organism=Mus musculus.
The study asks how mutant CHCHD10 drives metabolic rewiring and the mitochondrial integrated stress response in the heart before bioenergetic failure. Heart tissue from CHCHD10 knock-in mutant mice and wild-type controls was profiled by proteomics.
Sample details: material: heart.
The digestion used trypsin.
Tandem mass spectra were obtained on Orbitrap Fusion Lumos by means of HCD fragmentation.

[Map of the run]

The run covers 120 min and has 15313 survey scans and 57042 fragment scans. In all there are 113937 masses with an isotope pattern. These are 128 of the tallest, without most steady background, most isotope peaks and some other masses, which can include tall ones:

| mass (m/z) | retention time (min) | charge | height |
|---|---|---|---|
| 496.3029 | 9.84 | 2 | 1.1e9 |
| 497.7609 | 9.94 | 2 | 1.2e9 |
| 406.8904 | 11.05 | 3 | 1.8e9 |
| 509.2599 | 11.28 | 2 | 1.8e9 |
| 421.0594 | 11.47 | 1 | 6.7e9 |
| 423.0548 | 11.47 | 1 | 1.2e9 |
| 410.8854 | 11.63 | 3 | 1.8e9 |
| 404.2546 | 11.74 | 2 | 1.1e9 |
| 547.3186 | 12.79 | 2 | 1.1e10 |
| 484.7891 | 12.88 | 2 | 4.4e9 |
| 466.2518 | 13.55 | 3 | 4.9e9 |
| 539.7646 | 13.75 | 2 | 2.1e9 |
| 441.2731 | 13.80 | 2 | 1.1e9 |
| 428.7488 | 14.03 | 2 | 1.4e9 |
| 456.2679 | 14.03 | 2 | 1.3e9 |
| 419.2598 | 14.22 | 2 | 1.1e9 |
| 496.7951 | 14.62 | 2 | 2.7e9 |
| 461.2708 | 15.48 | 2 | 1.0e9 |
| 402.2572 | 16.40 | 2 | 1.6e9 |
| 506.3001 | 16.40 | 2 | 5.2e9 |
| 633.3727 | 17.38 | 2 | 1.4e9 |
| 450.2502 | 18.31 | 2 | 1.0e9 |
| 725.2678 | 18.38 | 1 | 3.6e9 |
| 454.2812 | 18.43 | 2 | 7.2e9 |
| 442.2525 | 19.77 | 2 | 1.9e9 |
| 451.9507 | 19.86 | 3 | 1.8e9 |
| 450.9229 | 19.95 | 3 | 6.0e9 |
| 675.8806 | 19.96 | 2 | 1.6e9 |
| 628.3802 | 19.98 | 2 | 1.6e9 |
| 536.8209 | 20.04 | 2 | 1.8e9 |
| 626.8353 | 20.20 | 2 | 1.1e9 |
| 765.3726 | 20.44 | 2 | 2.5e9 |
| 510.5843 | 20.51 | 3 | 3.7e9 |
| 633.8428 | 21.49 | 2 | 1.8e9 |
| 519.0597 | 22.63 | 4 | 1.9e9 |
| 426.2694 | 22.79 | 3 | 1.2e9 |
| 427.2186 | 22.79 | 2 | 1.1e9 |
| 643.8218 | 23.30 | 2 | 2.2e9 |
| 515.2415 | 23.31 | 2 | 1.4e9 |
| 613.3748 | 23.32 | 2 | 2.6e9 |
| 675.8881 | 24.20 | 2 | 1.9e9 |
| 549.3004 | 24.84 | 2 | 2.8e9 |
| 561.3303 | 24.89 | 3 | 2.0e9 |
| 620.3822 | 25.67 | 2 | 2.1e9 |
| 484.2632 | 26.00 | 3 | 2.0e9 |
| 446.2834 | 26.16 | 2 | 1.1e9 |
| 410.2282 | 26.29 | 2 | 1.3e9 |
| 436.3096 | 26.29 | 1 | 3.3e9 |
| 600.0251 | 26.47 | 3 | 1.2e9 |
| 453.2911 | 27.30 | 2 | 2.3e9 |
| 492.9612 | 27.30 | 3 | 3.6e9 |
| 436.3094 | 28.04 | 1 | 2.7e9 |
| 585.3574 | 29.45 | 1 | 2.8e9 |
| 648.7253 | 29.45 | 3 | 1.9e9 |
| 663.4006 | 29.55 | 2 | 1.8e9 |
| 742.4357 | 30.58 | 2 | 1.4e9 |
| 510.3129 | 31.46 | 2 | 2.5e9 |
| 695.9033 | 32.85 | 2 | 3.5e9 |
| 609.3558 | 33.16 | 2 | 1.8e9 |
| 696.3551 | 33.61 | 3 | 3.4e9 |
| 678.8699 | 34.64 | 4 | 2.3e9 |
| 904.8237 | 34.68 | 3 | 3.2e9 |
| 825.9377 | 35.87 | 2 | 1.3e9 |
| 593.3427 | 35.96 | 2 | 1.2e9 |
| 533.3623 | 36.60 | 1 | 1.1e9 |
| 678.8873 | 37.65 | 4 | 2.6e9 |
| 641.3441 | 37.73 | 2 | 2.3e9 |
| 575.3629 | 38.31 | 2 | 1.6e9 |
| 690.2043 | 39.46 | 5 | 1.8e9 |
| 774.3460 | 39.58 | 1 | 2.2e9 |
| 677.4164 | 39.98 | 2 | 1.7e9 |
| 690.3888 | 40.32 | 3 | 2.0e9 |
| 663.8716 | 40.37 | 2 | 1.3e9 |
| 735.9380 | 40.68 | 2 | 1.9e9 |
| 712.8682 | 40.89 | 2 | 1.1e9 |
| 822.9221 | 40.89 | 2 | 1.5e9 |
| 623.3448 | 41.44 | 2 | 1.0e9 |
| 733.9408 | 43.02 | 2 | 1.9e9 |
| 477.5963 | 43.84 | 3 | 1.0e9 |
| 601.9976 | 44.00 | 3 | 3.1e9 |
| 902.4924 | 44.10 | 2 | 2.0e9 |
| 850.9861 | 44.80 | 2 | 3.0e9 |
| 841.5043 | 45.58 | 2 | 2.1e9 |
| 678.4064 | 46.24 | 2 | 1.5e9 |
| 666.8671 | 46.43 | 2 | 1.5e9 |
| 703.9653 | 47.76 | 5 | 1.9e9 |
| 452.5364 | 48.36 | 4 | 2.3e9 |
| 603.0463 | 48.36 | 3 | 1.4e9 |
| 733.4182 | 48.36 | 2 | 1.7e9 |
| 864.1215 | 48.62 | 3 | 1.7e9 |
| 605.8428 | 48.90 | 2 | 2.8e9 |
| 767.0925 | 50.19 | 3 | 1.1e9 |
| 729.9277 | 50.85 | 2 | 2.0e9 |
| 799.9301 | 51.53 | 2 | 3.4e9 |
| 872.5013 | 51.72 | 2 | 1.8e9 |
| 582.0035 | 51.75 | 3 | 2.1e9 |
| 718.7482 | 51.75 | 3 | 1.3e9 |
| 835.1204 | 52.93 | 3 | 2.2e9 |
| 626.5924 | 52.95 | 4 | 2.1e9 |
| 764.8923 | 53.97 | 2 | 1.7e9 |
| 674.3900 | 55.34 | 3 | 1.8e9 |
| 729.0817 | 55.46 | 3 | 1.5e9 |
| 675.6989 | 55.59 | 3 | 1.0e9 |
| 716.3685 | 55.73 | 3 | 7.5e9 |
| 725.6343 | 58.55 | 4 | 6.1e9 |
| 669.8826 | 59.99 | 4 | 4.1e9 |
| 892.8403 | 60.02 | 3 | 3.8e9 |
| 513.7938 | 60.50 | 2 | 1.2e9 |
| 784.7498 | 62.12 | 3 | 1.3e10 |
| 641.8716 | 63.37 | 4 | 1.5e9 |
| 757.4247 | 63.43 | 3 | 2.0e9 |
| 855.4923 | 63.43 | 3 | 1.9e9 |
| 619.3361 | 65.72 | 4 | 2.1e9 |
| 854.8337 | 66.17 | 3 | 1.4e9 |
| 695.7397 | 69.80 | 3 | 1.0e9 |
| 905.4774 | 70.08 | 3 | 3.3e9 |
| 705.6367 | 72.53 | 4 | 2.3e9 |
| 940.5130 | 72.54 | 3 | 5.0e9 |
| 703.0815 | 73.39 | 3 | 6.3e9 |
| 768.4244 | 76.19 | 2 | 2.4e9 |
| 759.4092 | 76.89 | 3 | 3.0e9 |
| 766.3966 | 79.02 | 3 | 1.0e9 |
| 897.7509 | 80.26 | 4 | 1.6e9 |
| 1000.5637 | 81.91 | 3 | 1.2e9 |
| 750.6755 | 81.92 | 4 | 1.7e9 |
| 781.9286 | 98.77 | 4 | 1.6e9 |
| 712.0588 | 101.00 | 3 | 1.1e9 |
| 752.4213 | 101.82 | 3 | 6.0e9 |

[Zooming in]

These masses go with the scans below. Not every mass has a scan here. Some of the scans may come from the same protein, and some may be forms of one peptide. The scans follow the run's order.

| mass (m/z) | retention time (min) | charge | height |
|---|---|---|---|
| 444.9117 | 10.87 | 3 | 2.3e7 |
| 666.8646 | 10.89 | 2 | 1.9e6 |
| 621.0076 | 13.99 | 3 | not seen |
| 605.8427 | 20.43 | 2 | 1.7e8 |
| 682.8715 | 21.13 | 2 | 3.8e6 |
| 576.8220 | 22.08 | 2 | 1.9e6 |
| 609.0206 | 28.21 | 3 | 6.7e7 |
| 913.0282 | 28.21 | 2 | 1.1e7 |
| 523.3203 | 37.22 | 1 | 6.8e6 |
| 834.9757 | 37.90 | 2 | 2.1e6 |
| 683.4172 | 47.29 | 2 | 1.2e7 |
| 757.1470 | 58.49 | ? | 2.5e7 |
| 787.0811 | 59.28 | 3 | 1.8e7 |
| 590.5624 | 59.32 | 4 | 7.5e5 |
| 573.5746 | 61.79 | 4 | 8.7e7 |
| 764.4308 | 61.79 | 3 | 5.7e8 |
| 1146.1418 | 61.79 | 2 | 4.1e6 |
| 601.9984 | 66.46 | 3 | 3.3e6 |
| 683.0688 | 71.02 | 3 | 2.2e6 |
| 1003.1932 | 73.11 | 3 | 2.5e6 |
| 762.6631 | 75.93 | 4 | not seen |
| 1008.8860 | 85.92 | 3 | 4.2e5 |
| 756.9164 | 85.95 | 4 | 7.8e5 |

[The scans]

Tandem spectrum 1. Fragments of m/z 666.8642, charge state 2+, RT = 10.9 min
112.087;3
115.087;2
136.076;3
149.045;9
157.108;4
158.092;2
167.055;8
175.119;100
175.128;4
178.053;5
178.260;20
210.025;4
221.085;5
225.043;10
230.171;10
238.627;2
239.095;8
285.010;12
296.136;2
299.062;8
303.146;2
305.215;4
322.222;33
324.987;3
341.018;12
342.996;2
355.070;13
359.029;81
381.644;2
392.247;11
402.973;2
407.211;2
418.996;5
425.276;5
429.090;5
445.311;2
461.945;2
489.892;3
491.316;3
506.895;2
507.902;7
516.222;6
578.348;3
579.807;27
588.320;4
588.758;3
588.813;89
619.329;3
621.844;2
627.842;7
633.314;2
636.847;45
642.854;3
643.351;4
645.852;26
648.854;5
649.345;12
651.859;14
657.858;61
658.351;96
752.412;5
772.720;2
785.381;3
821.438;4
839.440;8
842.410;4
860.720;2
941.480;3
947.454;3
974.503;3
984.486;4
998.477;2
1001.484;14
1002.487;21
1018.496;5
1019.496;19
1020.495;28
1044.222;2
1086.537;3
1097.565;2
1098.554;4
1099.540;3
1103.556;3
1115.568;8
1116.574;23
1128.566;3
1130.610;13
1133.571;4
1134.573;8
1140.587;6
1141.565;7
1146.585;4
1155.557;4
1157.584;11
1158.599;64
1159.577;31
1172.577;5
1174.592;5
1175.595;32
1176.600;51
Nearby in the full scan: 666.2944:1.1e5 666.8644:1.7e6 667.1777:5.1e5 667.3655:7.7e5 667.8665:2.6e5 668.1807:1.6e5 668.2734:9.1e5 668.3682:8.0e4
Best match: (tmtpro)-SVSSSSYRR 99%
From: Vimentin (Vim, P20152)
Peak annotations: {"y1": 175.119, "y7": 842.410, "y8": 941.480, "b1": 392.247, "b2": 491.316, "b3": 578.348, "b5": 752.412, "b6": 839.440, "b8": 1158.599, "b8++": 579.807, "y1-H2O": 157.108, "y1-NH3": 158.092, "b6-H2O": 821.438, "b7-H2O": 984.486, "b8-H2O": 1140.587, "a8": 1130.610, "precursor-H2O++": 657.858, "precursor-NH3++": 658.351, "imm(R-NH3)": 112.087, "imm(Y)": 136.076, "whole tag": 305.215}

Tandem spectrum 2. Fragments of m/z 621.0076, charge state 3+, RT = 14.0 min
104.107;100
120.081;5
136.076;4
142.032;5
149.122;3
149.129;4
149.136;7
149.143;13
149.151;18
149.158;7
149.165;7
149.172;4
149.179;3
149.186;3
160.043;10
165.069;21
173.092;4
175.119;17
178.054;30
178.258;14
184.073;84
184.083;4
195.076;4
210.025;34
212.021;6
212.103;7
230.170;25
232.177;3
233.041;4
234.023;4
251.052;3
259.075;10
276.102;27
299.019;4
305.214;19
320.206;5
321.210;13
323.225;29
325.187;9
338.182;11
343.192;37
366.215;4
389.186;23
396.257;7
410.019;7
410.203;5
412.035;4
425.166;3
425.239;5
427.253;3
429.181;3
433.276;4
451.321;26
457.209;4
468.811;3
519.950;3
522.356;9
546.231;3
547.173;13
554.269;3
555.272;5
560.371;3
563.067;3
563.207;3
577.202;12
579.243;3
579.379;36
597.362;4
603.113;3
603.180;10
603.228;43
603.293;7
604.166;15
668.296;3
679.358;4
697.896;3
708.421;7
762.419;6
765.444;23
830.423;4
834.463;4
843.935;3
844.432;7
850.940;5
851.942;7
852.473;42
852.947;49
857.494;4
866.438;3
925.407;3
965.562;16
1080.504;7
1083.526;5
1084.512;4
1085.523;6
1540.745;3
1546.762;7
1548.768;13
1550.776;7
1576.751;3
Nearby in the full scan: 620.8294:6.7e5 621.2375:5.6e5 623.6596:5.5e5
Best match: (tmtpro)-QAK(tmtpro)QESNEYR 90%
From: Vimentin (Vim, P20152)
Peak annotations: {"y1": 175.119, "y2": 338.182, "y5": 668.296, "y7": 925.407, "y8++": 679.358, "b1": 433.276, "b3++": 468.811, "b5++": 597.362, "b7++": 697.896, "b8++": 762.419, "imm(Y)": 136.076, "whole tag": 305.214}

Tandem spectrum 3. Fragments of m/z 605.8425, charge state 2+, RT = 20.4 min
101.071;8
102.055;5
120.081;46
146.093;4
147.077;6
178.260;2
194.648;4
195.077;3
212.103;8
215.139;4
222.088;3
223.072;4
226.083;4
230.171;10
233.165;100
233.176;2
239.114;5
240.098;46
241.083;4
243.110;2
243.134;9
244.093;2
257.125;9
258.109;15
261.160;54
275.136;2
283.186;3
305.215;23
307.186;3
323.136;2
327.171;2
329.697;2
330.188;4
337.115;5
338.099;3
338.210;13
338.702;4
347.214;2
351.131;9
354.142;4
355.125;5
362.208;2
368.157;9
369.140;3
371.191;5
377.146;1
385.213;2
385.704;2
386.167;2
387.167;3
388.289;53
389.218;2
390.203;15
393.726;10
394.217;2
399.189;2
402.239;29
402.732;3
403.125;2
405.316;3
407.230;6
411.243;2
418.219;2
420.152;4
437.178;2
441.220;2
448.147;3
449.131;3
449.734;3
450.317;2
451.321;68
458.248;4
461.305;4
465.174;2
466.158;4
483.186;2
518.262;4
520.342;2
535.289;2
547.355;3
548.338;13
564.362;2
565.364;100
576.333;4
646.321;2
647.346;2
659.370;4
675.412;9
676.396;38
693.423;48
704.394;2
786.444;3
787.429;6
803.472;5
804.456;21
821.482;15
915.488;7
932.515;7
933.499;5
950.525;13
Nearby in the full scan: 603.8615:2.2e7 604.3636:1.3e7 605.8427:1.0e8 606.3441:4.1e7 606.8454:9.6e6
Best match: FLEQQNK(tmtpro) 95%
From: Vimentin (Vim, P20152) (or a close relative)
Peak annotations: {"y1": 451.321, "y2": 565.364, "y3": 693.423, "y4": 821.482, "y4++": 411.243, "y5": 950.525, "b2": 261.160, "b3": 390.203, "b4": 518.262, "b5": 646.321, "y2-H2O": 547.355, "y2-NH3": 548.338, "y3-H2O": 675.412, "y3-NH3": 676.396, "y4-H2O": 803.472, "y4-NH3": 804.456, "y4-NH3++": 402.732, "y5-H2O": 932.515, "y5-NH3": 933.499, "a2": 233.165, "a3": 362.208, "int(LE-CO)": 215.139, "int(EQ-H2O)": 240.098, "int(QN)": 243.110, "int(LE)": 243.134, "int(QQ)": 257.125, "int(EQ)": 258.109, "int(EQQ-H2O)": 368.157, "int(LEQ)": 371.191, "int(EQQ)": 386.167, "imm(Q)": 101.071, "imm(E)": 102.055, "imm(F)": 120.081, "whole tag": 305.215}

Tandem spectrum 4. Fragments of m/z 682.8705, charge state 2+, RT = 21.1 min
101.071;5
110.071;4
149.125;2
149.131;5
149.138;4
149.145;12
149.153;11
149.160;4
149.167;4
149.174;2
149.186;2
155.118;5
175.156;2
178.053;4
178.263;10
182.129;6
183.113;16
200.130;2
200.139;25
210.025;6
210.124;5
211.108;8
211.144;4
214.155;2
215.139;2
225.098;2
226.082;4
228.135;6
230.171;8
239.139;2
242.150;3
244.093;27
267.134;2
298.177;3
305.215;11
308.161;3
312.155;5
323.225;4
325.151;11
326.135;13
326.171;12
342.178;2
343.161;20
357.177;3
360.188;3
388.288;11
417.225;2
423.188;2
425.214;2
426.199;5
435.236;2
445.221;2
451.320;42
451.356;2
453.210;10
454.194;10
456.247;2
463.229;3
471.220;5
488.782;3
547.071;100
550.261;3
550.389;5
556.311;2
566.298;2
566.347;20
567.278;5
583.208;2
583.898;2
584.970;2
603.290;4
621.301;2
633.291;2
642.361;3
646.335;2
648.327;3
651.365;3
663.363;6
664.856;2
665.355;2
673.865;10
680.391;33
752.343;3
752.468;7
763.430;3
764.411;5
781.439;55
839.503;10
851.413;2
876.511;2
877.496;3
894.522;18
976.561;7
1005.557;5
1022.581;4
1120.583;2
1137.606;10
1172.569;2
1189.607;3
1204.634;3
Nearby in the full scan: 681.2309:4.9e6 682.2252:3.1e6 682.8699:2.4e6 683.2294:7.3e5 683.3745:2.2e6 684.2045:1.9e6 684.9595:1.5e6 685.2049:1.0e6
Best match: QVDQLTNDK(tmtpro) 99%
From: Vimentin (Vim, P20152)
Peak annotations: {"y1": 451.320, "y2": 566.347, "y3": 680.391, "y4": 781.439, "y5": 894.522, "y6": 1022.581, "y7": 1137.606, "b2": 228.135, "b3": 343.161, "b4": 471.220, "y3-NH3": 663.363, "y4-H2O": 763.430, "y4-NH3": 764.411, "y5-H2O": 876.511, "y5-NH3": 877.496, "y6-NH3": 1005.557, "y7-NH3": 1120.583, "b2-H2O": 210.124, "b2-NH3": 211.108, "b3-H2O": 325.151, "b3-NH3": 326.135, "b4-H2O": 453.210, "b4-NH3": 454.194, "b5-H2O": 566.298, "b5-NH3": 567.278, "a1": 101.071, "a2": 200.139, "precursor-H2O++": 673.865, "int(QL-CO)": 214.155, "int(LT)": 215.139, "int(QL)": 242.150, "int(DQ)": 244.093, "int(DQL)": 357.177, "int(VDQL)": 456.247, "whole tag": 305.215}

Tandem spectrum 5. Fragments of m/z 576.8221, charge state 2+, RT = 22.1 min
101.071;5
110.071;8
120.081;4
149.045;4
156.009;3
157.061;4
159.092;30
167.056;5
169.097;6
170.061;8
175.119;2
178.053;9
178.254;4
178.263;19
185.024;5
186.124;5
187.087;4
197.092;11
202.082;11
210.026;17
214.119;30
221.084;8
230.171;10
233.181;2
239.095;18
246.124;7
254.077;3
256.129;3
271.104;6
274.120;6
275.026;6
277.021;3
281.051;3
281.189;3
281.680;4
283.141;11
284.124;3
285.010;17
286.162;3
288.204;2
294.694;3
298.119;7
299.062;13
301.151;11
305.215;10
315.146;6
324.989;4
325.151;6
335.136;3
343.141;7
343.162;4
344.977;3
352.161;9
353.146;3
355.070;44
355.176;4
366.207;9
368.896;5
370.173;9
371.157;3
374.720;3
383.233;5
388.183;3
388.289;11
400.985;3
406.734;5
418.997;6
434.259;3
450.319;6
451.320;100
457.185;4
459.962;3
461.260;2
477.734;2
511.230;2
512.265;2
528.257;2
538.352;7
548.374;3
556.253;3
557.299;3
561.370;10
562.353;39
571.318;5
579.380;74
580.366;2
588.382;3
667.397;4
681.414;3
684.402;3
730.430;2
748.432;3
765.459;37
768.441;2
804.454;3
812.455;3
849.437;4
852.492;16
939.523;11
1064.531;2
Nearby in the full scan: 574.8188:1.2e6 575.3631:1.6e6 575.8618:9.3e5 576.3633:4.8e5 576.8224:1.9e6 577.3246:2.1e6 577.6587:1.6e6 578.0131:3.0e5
Best match: VNSSWQK(tmtpro) 98%
From: Pyridoxal phosphate homeostasis protein (Plpbp, Q9Z2Y8)
Peak annotations: {"y1": 451.320, "y2": 579.380, "y3": 765.459, "y4": 852.492, "y5": 939.523, "b2": 214.119, "b3": 301.151, "b4": 388.183, "y2-H2O": 561.370, "y2-NH3": 562.353, "y3-NH3": 748.432, "y5-H2O++": 461.260, "b2-NH3": 197.092, "b3-H2O": 283.141, "b3-NH3": 284.124, "b4-H2O": 370.173, "b4-NH3": 371.157, "b5-H2O": 556.253, "a2": 186.124, "int(NS)": 202.082, "int(SW-CO)": 246.124, "int(SW)": 274.120, "int(WQ)": 315.146, "imm(Q)": 101.071, "imm(W)": 159.092, "whole tag": 305.215}

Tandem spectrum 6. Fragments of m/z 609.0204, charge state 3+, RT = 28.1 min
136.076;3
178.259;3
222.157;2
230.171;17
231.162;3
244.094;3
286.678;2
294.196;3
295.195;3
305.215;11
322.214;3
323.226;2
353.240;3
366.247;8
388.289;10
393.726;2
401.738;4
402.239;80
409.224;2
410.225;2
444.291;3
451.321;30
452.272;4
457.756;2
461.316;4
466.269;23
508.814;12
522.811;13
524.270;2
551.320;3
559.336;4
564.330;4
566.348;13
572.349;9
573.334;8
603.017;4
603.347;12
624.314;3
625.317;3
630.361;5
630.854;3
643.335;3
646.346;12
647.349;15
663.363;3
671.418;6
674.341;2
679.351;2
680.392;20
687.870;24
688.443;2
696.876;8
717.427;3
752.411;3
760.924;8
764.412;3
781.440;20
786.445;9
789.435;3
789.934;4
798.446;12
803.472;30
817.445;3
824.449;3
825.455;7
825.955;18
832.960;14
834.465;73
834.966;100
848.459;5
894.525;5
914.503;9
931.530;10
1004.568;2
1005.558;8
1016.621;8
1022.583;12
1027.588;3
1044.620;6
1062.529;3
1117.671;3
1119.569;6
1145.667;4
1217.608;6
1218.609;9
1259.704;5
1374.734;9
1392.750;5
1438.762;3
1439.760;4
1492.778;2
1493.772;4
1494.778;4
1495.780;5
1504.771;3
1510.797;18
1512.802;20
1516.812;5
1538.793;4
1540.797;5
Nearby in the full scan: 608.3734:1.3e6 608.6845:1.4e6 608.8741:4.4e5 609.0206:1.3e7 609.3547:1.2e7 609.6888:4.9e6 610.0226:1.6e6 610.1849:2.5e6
Compared with scan 4, this peptide measures about 460.31 Da heavier. The peaks in common include scan 4's y1, y2, y3, y4, y5 and y6. Moved by the same mass: scan 4's b2 to 688.443 (b3 here), b3 to 803.472 (b4 here), b4 to 931.530 (b5 here).
Best match: (tmtpro)-RQVDQLTNDK(tmtpro) 99%
From: Vimentin (Vim, P20152)
Peak annotations: {"y1": 451.321, "y2": 566.348, "y3": 680.392, "y4": 781.440, "y5": 894.525, "y6": 1022.583, "b1": 461.316, "b1++": 231.162, "b2++": 295.195, "b3": 688.443, "b4": 803.472, "b4++": 402.239, "b5": 931.530, "b5++": 466.269, "b6": 1044.620, "b6++": 522.811, "b7": 1145.667, "b7++": 573.334, "b8": 1259.704, "b8++": 630.361, "b9": 1374.734, "b9++": 687.870, "y3-NH3": 663.363, "y4-NH3": 764.412, "y6-H2O": 1004.568, "y6-NH3": 1005.558, "b2-NH3": 572.349, "b2-NH3++": 286.678, "b3-NH3": 671.418, "b4-NH3": 786.445, "b4-NH3++": 393.726, "b5-NH3": 914.503, "b5-NH3++": 457.756, "b6-NH3": 1027.588, "b7-H2O++": 564.330, "b9-NH3++": 679.351, "a6": 1016.621, "a7": 1117.671, "precursor-H2O+++": 603.017, "precursor-NH3+++": 603.347, "int(DQ)": 244.094, "whole tag": 305.215}

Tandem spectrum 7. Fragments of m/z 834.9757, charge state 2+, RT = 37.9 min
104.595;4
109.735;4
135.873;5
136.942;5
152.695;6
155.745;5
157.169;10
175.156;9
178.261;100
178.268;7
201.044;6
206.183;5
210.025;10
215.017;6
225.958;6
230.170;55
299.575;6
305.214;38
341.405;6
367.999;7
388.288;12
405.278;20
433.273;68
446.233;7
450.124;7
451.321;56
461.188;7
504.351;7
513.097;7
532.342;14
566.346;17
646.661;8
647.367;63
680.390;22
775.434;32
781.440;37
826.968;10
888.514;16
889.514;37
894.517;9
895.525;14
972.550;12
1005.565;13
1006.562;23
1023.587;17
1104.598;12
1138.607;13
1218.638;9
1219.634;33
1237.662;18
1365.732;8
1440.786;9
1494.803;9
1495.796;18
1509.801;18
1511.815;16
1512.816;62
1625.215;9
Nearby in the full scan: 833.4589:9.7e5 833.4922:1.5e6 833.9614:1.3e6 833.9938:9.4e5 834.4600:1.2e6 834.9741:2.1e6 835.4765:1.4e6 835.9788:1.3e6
Compared with scan 4, the neutral mass is about 304.21 Da heavier. Shared peaks include that scan's y1, y2, y3, y4 and y5. Shifted by that mass: that scan's b2 to 532.342, b3 to 647.367, b4 to 775.434.
Best match: (tmtpro)-QVDQLTNDK(tmtpro) 99%
From: Vimentin (Vim, P20152)
Peak annotations: {"y1": 451.321, "y2": 566.346, "y3": 680.390, "y4": 781.440, "y5": 894.517, "b1": 433.273, "b2": 532.342, "b3": 647.367, "b4": 775.434, "b5": 888.514, "b8": 1218.638, "y6-NH3": 1005.565, "y8-NH3": 1219.634, "a1": 405.278, "a2": 504.351, "whole tag": 305.214}

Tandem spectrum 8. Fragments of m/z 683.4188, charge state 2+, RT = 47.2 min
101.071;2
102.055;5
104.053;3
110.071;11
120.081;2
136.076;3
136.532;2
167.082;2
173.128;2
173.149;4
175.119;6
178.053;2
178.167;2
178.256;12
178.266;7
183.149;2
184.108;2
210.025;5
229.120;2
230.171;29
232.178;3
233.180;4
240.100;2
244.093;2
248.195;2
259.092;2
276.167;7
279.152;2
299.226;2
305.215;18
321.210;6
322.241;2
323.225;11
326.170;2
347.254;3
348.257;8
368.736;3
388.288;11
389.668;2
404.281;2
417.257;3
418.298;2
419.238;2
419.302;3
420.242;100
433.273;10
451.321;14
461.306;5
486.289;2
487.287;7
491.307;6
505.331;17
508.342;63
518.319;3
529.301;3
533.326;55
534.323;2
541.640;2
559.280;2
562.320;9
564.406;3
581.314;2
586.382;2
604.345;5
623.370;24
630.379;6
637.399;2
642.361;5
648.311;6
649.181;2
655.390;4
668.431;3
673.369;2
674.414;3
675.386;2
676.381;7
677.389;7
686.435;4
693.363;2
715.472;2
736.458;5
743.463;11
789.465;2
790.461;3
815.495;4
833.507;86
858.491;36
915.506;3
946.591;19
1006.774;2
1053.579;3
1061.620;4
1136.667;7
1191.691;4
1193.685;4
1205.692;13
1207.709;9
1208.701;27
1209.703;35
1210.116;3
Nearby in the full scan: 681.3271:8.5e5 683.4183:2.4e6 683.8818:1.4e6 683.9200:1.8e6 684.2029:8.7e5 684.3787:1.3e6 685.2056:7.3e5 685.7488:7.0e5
Best match: (tmtpro)-DIPIDGK(tmtpro) 99%
From: Complement component C8 beta chain (C8b, Q8BH35)
Peak annotations: {"y1": 451.321, "y2": 508.342, "y3": 623.370, "y4": 736.458, "y5": 833.507, "y5++": 417.257, "y6": 946.591, "b1": 420.242, "b2": 533.326, "b3": 630.379, "b4": 743.463, "b5": 858.491, "b6": 915.506, "y5-H2O": 815.495, "a2": 505.331, "a4": 715.472, "precursor-H2O++": 674.414, "int(ID)": 229.120, "int(PID)": 326.170, "whole tag": 305.215}

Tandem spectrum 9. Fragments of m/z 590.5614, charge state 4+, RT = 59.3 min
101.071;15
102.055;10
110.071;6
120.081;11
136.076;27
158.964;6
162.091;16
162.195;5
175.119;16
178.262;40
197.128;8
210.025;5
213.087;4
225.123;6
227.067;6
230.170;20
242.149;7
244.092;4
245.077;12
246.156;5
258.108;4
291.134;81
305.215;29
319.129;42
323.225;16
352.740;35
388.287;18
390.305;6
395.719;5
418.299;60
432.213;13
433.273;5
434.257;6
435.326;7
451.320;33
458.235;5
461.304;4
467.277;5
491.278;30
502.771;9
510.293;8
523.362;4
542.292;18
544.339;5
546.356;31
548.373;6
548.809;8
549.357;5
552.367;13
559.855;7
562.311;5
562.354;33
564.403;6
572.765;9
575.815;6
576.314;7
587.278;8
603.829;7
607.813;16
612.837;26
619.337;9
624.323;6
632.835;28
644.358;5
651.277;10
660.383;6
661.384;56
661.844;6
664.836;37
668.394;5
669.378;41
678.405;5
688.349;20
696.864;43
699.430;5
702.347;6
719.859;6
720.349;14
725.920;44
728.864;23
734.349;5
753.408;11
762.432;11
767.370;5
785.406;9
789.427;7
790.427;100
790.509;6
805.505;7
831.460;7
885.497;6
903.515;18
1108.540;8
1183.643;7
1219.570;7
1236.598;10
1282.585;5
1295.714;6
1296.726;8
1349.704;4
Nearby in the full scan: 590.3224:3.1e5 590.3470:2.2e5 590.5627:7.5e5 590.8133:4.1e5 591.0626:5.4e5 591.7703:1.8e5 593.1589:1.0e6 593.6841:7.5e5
Best match: (tmtpro)-LQDEIQNMK(tmtpro)EEM(ox)AR 99%
From: Vimentin (Vim, P20152)
Peak annotations: {"y1": 175.119, "y2": 246.156, "y5": 651.277, "y6++": 542.292, "y7++": 607.813, "y8++": 664.836, "y9++": 728.864, "y10++": 785.406, "b1": 418.299, "b2": 546.356, "b3": 661.384, "b4": 790.427, "b5": 903.515, "y4-CH4SO": 458.235, "y5-CH4SO": 587.278, "y6-CH4SO++": 510.293, "y7-CH4SO++": 575.815, "y8-CH4SO++": 632.835, "y9-CH4SO++": 696.864, "y9-H2O++": 719.859, "y9-NH3++": 720.349, "y10-CH4SO++": 753.408, "b3-NH3": 644.358, "b5-H2O": 885.497, "a1": 390.305, "a4": 762.432, "imm(Q)": 101.071, "imm(E)": 102.055, "whole tag": 305.215, "y7-CH4SO++ isotope": 576.314}

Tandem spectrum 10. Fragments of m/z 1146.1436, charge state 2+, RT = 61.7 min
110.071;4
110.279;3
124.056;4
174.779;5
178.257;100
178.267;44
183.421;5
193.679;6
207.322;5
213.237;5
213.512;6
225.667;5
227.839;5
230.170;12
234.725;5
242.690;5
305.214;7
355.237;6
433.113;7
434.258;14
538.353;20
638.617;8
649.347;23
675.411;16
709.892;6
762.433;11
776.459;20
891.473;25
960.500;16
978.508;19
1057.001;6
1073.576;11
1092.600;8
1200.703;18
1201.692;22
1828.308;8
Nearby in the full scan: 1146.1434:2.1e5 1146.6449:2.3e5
Best match: (tmtpro)-ETNLESLPLVDTHSK(tmtpro) 99%
From: Vimentin (Vim, P20152)
Peak annotations: {"y2": 538.353, "y3": 675.411, "y4": 776.459, "y8": 1200.703, "b1": 434.258, "b3": 649.347, "b4": 762.433, "b5": 891.473, "b6": 978.508, "b6-H2O": 960.500, "b7-H2O": 1073.576, "imm(H)": 110.071, "whole tag": 305.214}

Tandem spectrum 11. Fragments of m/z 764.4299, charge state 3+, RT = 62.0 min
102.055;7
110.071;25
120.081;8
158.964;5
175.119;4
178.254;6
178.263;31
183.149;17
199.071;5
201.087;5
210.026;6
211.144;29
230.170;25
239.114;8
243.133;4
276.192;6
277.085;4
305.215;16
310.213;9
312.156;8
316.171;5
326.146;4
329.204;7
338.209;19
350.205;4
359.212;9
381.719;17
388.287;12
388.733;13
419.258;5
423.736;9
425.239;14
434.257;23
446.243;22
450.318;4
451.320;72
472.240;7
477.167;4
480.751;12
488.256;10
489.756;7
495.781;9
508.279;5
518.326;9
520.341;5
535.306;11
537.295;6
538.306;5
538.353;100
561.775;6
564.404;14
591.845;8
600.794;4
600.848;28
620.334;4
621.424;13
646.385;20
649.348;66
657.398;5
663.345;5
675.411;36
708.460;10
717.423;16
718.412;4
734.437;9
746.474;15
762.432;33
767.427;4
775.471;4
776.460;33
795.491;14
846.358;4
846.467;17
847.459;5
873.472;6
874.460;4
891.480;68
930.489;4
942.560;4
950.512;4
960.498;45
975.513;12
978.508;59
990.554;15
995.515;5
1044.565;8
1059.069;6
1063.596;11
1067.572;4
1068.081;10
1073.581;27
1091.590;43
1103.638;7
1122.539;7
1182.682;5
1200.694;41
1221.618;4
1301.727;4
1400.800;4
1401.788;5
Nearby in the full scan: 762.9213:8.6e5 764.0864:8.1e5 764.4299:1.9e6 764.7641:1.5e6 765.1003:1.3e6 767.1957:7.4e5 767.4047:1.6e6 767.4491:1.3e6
Same neutral mass as scan 10, at another charge and at about the same time. Recurring here: scan 10's b3, b4, b5, b6, y2, y3, y4 and y8.
Best match: (tmtpro)-ETNLESLPLVDTHSK(tmtpro) 99%
From: Vimentin (Vim, P20152)
Peak annotations: {"y1": 451.320, "y2": 538.353, "y3": 675.411, "y3++": 338.209, "y4": 776.460, "y4++": 388.733, "y5++": 446.243, "y6": 990.554, "y6++": 495.781, "y7": 1103.638, "y8": 1200.694, "y8++": 600.848, "y9++": 657.398, "b1": 434.257, "b2": 535.306, "b3": 649.348, "b4": 762.432, "b5": 891.480, "b6": 978.508, "b7": 1091.590, "b9": 1301.727, "b10": 1400.800, "y2-H2O": 520.341, "y3-H2O++": 329.204, "y8-H2O": 1182.682, "y8-H2O++": 591.845, "b5-H2O": 873.472, "b6-H2O": 960.498, "b7-H2O": 1073.581, "a4": 734.437, "a6": 950.512, "a7": 1063.596, "int(LP-CO)": 183.149, "int(LP)": 211.144, "int(TH)": 239.114, "int(LE)": 243.133, "int(PLV)": 310.213, "int(THS)": 326.146, "int(PLVD)": 425.239, "int(PLVDTH)": 663.345, "imm(E)": 102.055, "imm(H)": 110.071, "whole tag": 305.215}

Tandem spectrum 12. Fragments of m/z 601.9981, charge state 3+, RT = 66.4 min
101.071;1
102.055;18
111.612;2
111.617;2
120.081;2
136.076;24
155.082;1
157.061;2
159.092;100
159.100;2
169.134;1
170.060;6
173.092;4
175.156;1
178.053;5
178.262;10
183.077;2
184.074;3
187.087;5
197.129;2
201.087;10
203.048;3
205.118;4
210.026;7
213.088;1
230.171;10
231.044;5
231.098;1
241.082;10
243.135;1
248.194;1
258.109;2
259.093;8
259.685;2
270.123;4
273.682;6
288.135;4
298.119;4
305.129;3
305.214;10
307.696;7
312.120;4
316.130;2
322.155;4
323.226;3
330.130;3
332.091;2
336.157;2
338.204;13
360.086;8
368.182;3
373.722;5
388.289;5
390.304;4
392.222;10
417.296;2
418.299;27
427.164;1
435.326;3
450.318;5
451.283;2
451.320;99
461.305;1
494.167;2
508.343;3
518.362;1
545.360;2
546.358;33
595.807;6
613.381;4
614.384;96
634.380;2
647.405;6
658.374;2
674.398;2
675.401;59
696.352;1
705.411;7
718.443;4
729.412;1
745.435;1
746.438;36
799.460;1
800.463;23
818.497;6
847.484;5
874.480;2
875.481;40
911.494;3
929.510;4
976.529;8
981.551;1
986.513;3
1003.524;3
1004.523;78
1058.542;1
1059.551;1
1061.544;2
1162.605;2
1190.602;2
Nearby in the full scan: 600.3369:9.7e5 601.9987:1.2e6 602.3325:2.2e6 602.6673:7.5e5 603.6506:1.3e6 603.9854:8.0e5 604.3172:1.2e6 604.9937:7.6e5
Best match: (tmtpro)-LQEAEEWYK(tmtpro) 99%
From: Vimentin (Vim, P20152) (or a close relative)
Peak annotations: {"y1": 451.320, "y2": 614.384, "y2++": 307.696, "y3": 800.463, "y4": 929.510, "y5": 1058.542, "b1": 418.299, "b2": 546.358, "b3": 675.401, "b4": 746.438, "b5": 875.481, "b6": 1004.523, "b7": 1190.602, "y3-NH3++": 392.222, "y4-H2O": 911.494, "b3-NH3": 658.374, "b4-NH3": 729.412, "b6-H2O": 986.513, "a1": 390.304, "a2": 518.362, "a3": 647.405, "a4": 718.443, "a5": 847.484, "a6": 976.529, "a7": 1162.605, "int(EA-CO)": 173.092, "int(EA-H2O)": 183.077, "int(EA)": 201.087, "int(EE-CO)": 231.098, "int(EE-H2O)": 241.082, "int(QE)": 258.109, "int(EE)": 259.093, "int(EW-CO)": 288.135, "int(EW-H2O)": 298.119, "int(EAE-H2O)": 312.120, "int(EW)": 316.130, "int(EAE)": 330.130, "imm(Q)": 101.071, "imm(E)": 102.055, "imm(Y)": 136.076, "imm(W)": 159.092, "whole tag": 305.214, "y5 isotope": 1059.551}

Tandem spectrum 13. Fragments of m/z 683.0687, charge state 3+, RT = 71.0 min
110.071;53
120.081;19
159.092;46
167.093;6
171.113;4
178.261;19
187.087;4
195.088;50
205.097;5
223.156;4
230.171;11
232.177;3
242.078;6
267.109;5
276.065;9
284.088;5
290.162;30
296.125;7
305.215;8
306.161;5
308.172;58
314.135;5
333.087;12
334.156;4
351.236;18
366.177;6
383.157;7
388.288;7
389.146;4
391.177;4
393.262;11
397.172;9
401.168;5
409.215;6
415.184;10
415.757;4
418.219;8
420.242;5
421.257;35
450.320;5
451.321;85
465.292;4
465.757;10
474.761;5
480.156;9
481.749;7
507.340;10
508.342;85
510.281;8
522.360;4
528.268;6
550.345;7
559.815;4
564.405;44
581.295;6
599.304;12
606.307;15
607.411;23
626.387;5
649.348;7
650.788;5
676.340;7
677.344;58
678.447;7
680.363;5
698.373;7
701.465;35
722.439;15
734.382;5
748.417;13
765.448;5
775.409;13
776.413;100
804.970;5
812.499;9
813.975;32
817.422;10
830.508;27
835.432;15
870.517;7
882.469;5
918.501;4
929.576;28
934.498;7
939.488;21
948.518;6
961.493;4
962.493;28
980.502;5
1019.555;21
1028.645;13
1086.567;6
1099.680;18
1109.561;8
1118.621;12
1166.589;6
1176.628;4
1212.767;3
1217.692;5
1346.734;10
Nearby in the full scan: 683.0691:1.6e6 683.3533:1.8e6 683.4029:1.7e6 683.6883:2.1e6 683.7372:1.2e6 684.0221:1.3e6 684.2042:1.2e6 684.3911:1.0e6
Best match: HGLLPSETIAVVEHIK(tmtpro) 99%
From: Pyridoxal phosphate homeostasis protein (Plpbp, Q9Z2Y8)
Peak annotations: {"y1": 451.321, "y2": 564.405, "y3": 701.465, "y3++": 351.236, "y4": 830.508, "y4++": 415.757, "y5": 929.576, "y5++": 465.292, "y6": 1028.645, "y7": 1099.680, "y7++": 550.345, "y8": 1212.767, "y11++": 765.448, "y12++": 813.975, "y13++": 870.517, "b2": 195.088, "b3": 308.172, "b4": 421.257, "b7": 734.382, "b8": 835.432, "b8++": 418.219, "b9": 948.518, "b9++": 474.761, "b10": 1019.555, "b10++": 510.281, "b11": 1118.621, "b11++": 559.815, "b12": 1217.692, "b13": 1346.734, "y4-H2O": 812.499, "y12-H2O++": 804.970, "b3-H2O": 290.162, "b8-H2O": 817.422, "b8-H2O++": 409.215, "b9-H2O++": 465.757, "a2": 167.093, "a4": 393.262, "int(GL)": 171.113, "int(EH)": 267.109, "int(PSE-H2O)": 296.125, "int(PSE)": 314.135, "int(VEH)": 366.177, "int(PSET)": 415.184, "int(PSETI)": 528.268, "int(PSETIA)": 599.304, "imm(H)": 110.071, "whole tag": 305.215}

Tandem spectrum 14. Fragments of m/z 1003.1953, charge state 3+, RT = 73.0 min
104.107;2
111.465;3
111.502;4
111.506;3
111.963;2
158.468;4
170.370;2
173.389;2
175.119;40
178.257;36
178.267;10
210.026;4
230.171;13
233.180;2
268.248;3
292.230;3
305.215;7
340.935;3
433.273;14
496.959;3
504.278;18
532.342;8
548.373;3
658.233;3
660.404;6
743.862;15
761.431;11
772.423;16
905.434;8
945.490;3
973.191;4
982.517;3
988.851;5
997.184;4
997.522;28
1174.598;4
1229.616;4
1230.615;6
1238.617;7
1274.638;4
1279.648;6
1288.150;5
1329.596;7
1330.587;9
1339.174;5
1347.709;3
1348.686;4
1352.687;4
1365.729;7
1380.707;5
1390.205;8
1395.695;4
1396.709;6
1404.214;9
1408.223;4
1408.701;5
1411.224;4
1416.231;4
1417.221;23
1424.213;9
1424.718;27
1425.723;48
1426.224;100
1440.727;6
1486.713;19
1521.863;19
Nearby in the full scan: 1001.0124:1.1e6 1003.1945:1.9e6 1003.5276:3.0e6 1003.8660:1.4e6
Best match: (tmtpro)-QVQSLTC(cam)EVDALK(tmtpro)GTNESLER, carrying a sodium ion in place of a proton (+21.982 Da) at an undetermined site 40%
From: Vimentin (Vim, P20152), if the peptide is right
Peak annotations: {"y1": 175.119, "y4": 504.278, "y8": 905.434, "y11": 1521.863, "y11++": 761.431, "y18++": 1174.598, "y19++": 1238.617, "y20++": 1288.150, "b1": 433.273, "b2": 532.342, "b3": 660.404, "b10": 1486.713, "b20++": 1417.221, "y19-H2O++": 1229.616, "y20-NH3++": 1279.648, "b20-H2O++": 1408.223, "precursor-H2O+++": 997.184, "precursor-NH3+++": 997.522, "whole tag": 305.215}

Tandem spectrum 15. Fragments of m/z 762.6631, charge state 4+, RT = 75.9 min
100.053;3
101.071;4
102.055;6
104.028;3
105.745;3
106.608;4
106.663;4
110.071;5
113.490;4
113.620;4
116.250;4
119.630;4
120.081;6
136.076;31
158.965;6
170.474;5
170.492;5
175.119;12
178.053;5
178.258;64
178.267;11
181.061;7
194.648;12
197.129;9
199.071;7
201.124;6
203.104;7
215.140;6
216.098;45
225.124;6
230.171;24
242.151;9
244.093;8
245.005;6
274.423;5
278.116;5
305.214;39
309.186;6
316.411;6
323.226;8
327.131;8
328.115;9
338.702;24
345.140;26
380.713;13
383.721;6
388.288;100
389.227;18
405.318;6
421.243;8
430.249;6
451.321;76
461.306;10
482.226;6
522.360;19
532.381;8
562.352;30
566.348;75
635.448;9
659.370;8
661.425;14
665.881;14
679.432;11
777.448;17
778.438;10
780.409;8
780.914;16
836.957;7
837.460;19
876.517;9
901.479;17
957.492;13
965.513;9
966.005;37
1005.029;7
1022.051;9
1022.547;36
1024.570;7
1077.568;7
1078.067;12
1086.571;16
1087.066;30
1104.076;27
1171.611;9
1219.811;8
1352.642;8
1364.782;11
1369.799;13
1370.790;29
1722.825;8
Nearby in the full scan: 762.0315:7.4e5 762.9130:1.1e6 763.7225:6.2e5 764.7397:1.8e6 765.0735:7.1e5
Best match: TNEK(tmtpro)VELQELNDRFANYIDK(tmtpro) 99%
From: Vimentin (Vim, P20152)
Peak annotations: {"y1": 451.321, "y2": 566.348, "y3": 679.432, "y8++": 665.881, "y10++": 780.409, "y11++": 836.957, "y12++": 901.479, "y13++": 965.513, "y14++": 1022.051, "y15++": 1086.571, "b2": 216.098, "b3": 345.140, "b4": 777.448, "b4++": 389.227, "b5": 876.517, "y3-H2O": 661.425, "y15-H2O++": 1077.568, "y15-NH3++": 1078.067, "b2-NH3": 199.071, "b3-H2O": 327.131, "b3-NH3": 328.115, "b4-NH3++": 380.713, "b5-NH3++": 430.249, "imm(Q)": 101.071, "imm(E)": 102.055, "imm(F)": 120.081, "imm(Y)": 136.076, "whole tag": 305.214, "y10++ isotope": 780.914, "y15++ isotope": 1087.066}

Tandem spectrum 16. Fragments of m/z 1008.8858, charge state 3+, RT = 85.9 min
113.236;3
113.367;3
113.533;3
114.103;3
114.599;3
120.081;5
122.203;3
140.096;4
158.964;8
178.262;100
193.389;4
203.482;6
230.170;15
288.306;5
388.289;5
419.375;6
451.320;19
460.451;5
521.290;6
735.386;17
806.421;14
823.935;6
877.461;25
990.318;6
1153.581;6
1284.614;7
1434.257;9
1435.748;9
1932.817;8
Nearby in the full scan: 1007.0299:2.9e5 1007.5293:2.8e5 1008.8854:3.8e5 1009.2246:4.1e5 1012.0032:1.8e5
Best match: (tmtpro)-ESVN(deam)AAFEMTLTEGNK(tmtpro)LEK(tmtpro) 90%
From: Enoyl-CoA hydratase, mitochondrial (Echs1, Q8BH95)
Peak annotations: {"y1": 451.320, "b2": 521.290, "b4": 735.386, "b5": 806.421, "b6": 877.461, "b8": 1153.581, "b9": 1284.614, "imm(F)": 120.081}

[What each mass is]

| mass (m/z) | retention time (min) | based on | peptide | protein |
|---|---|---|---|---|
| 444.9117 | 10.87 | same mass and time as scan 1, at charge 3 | (tmtpro)-SVSSSSYRR | Vim |
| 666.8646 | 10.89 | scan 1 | (tmtpro)-SVSSSSYRR | Vim |
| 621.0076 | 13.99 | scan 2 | (tmtpro)-QAK(tmtpro)QESNEYR | Vim |
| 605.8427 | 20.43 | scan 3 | FLEQQNK(tmtpro) | Vim (or a close relative) |
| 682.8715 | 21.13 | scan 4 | QVDQLTNDK(tmtpro) | Vim |
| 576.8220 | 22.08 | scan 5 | VNSSWQK(tmtpro) | Plpbp |
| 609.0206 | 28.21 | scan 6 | (tmtpro)-RQVDQLTNDK(tmtpro) | Vim |
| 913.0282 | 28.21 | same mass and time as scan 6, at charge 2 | (tmtpro)-RQVDQLTNDK(tmtpro) | Vim |
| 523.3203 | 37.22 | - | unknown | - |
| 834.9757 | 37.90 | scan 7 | (tmtpro)-QVDQLTNDK(tmtpro) | Vim |
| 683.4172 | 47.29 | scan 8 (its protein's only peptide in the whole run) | (tmtpro)-DIPIDGK(tmtpro) | C8b (rests on one peptide) |
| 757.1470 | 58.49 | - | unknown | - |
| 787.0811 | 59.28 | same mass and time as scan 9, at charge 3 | (tmtpro)-LQDEIQNMK(tmtpro)EEM(ox)AR | Vim |
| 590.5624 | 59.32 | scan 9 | (tmtpro)-LQDEIQNMK(tmtpro)EEM(ox)AR | Vim |
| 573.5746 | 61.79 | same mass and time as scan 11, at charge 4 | (tmtpro)-ETNLESLPLVDTHSK(tmtpro) | Vim |
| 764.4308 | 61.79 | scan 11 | (tmtpro)-ETNLESLPLVDTHSK(tmtpro) | Vim |
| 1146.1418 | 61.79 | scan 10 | (tmtpro)-ETNLESLPLVDTHSK(tmtpro) | Vim |
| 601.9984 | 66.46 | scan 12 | (tmtpro)-LQEAEEWYK(tmtpro) | Vim (or a close relative) |
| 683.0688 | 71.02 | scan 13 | HGLLPSETIAVVEHIK(tmtpro) | Plpbp |
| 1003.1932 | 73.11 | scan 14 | (tmtpro)-QVQSLTC(cam)EVDALK(tmtpro)GTNESLER with a sodium ion in place of a proton (+21.982 Da); the site is not settled (only a guess) | Vim, if the peptide is right |
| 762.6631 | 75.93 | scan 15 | TNEK(tmtpro)VELQELNDRFANYIDK(tmtpro) | Vim |
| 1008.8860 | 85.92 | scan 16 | (tmtpro)-ESVN(deam)AAFEMTLTEGNK(tmtpro)LEK(tmtpro) | Echs1 |
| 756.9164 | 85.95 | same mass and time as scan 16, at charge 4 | (tmtpro)-ESVN(deam)AAFEMTLTEGNK(tmtpro)LEK(tmtpro) | Echs1 |

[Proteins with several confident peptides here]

- Scans 1, 2, 3, 4, 6, 7, 9, 10, 11, 12 and 15: 9 peptides of Vimentin (Vim, P20152). These scans cover residues 5-13, 101-120, 123-129, 159-168, 284-292, 311-320, 365-378 and 425-439 of its 466 residues. 2 of the peptides could also come from a close relative. Scan 14 may belong here too.
- Scans 5 and 13: 2 peptides of Pyridoxal phosphate homeostasis protein (Plpbp, Q9Z2Y8). These scans cover residues 126-132 and 154-169 of its 274 residues.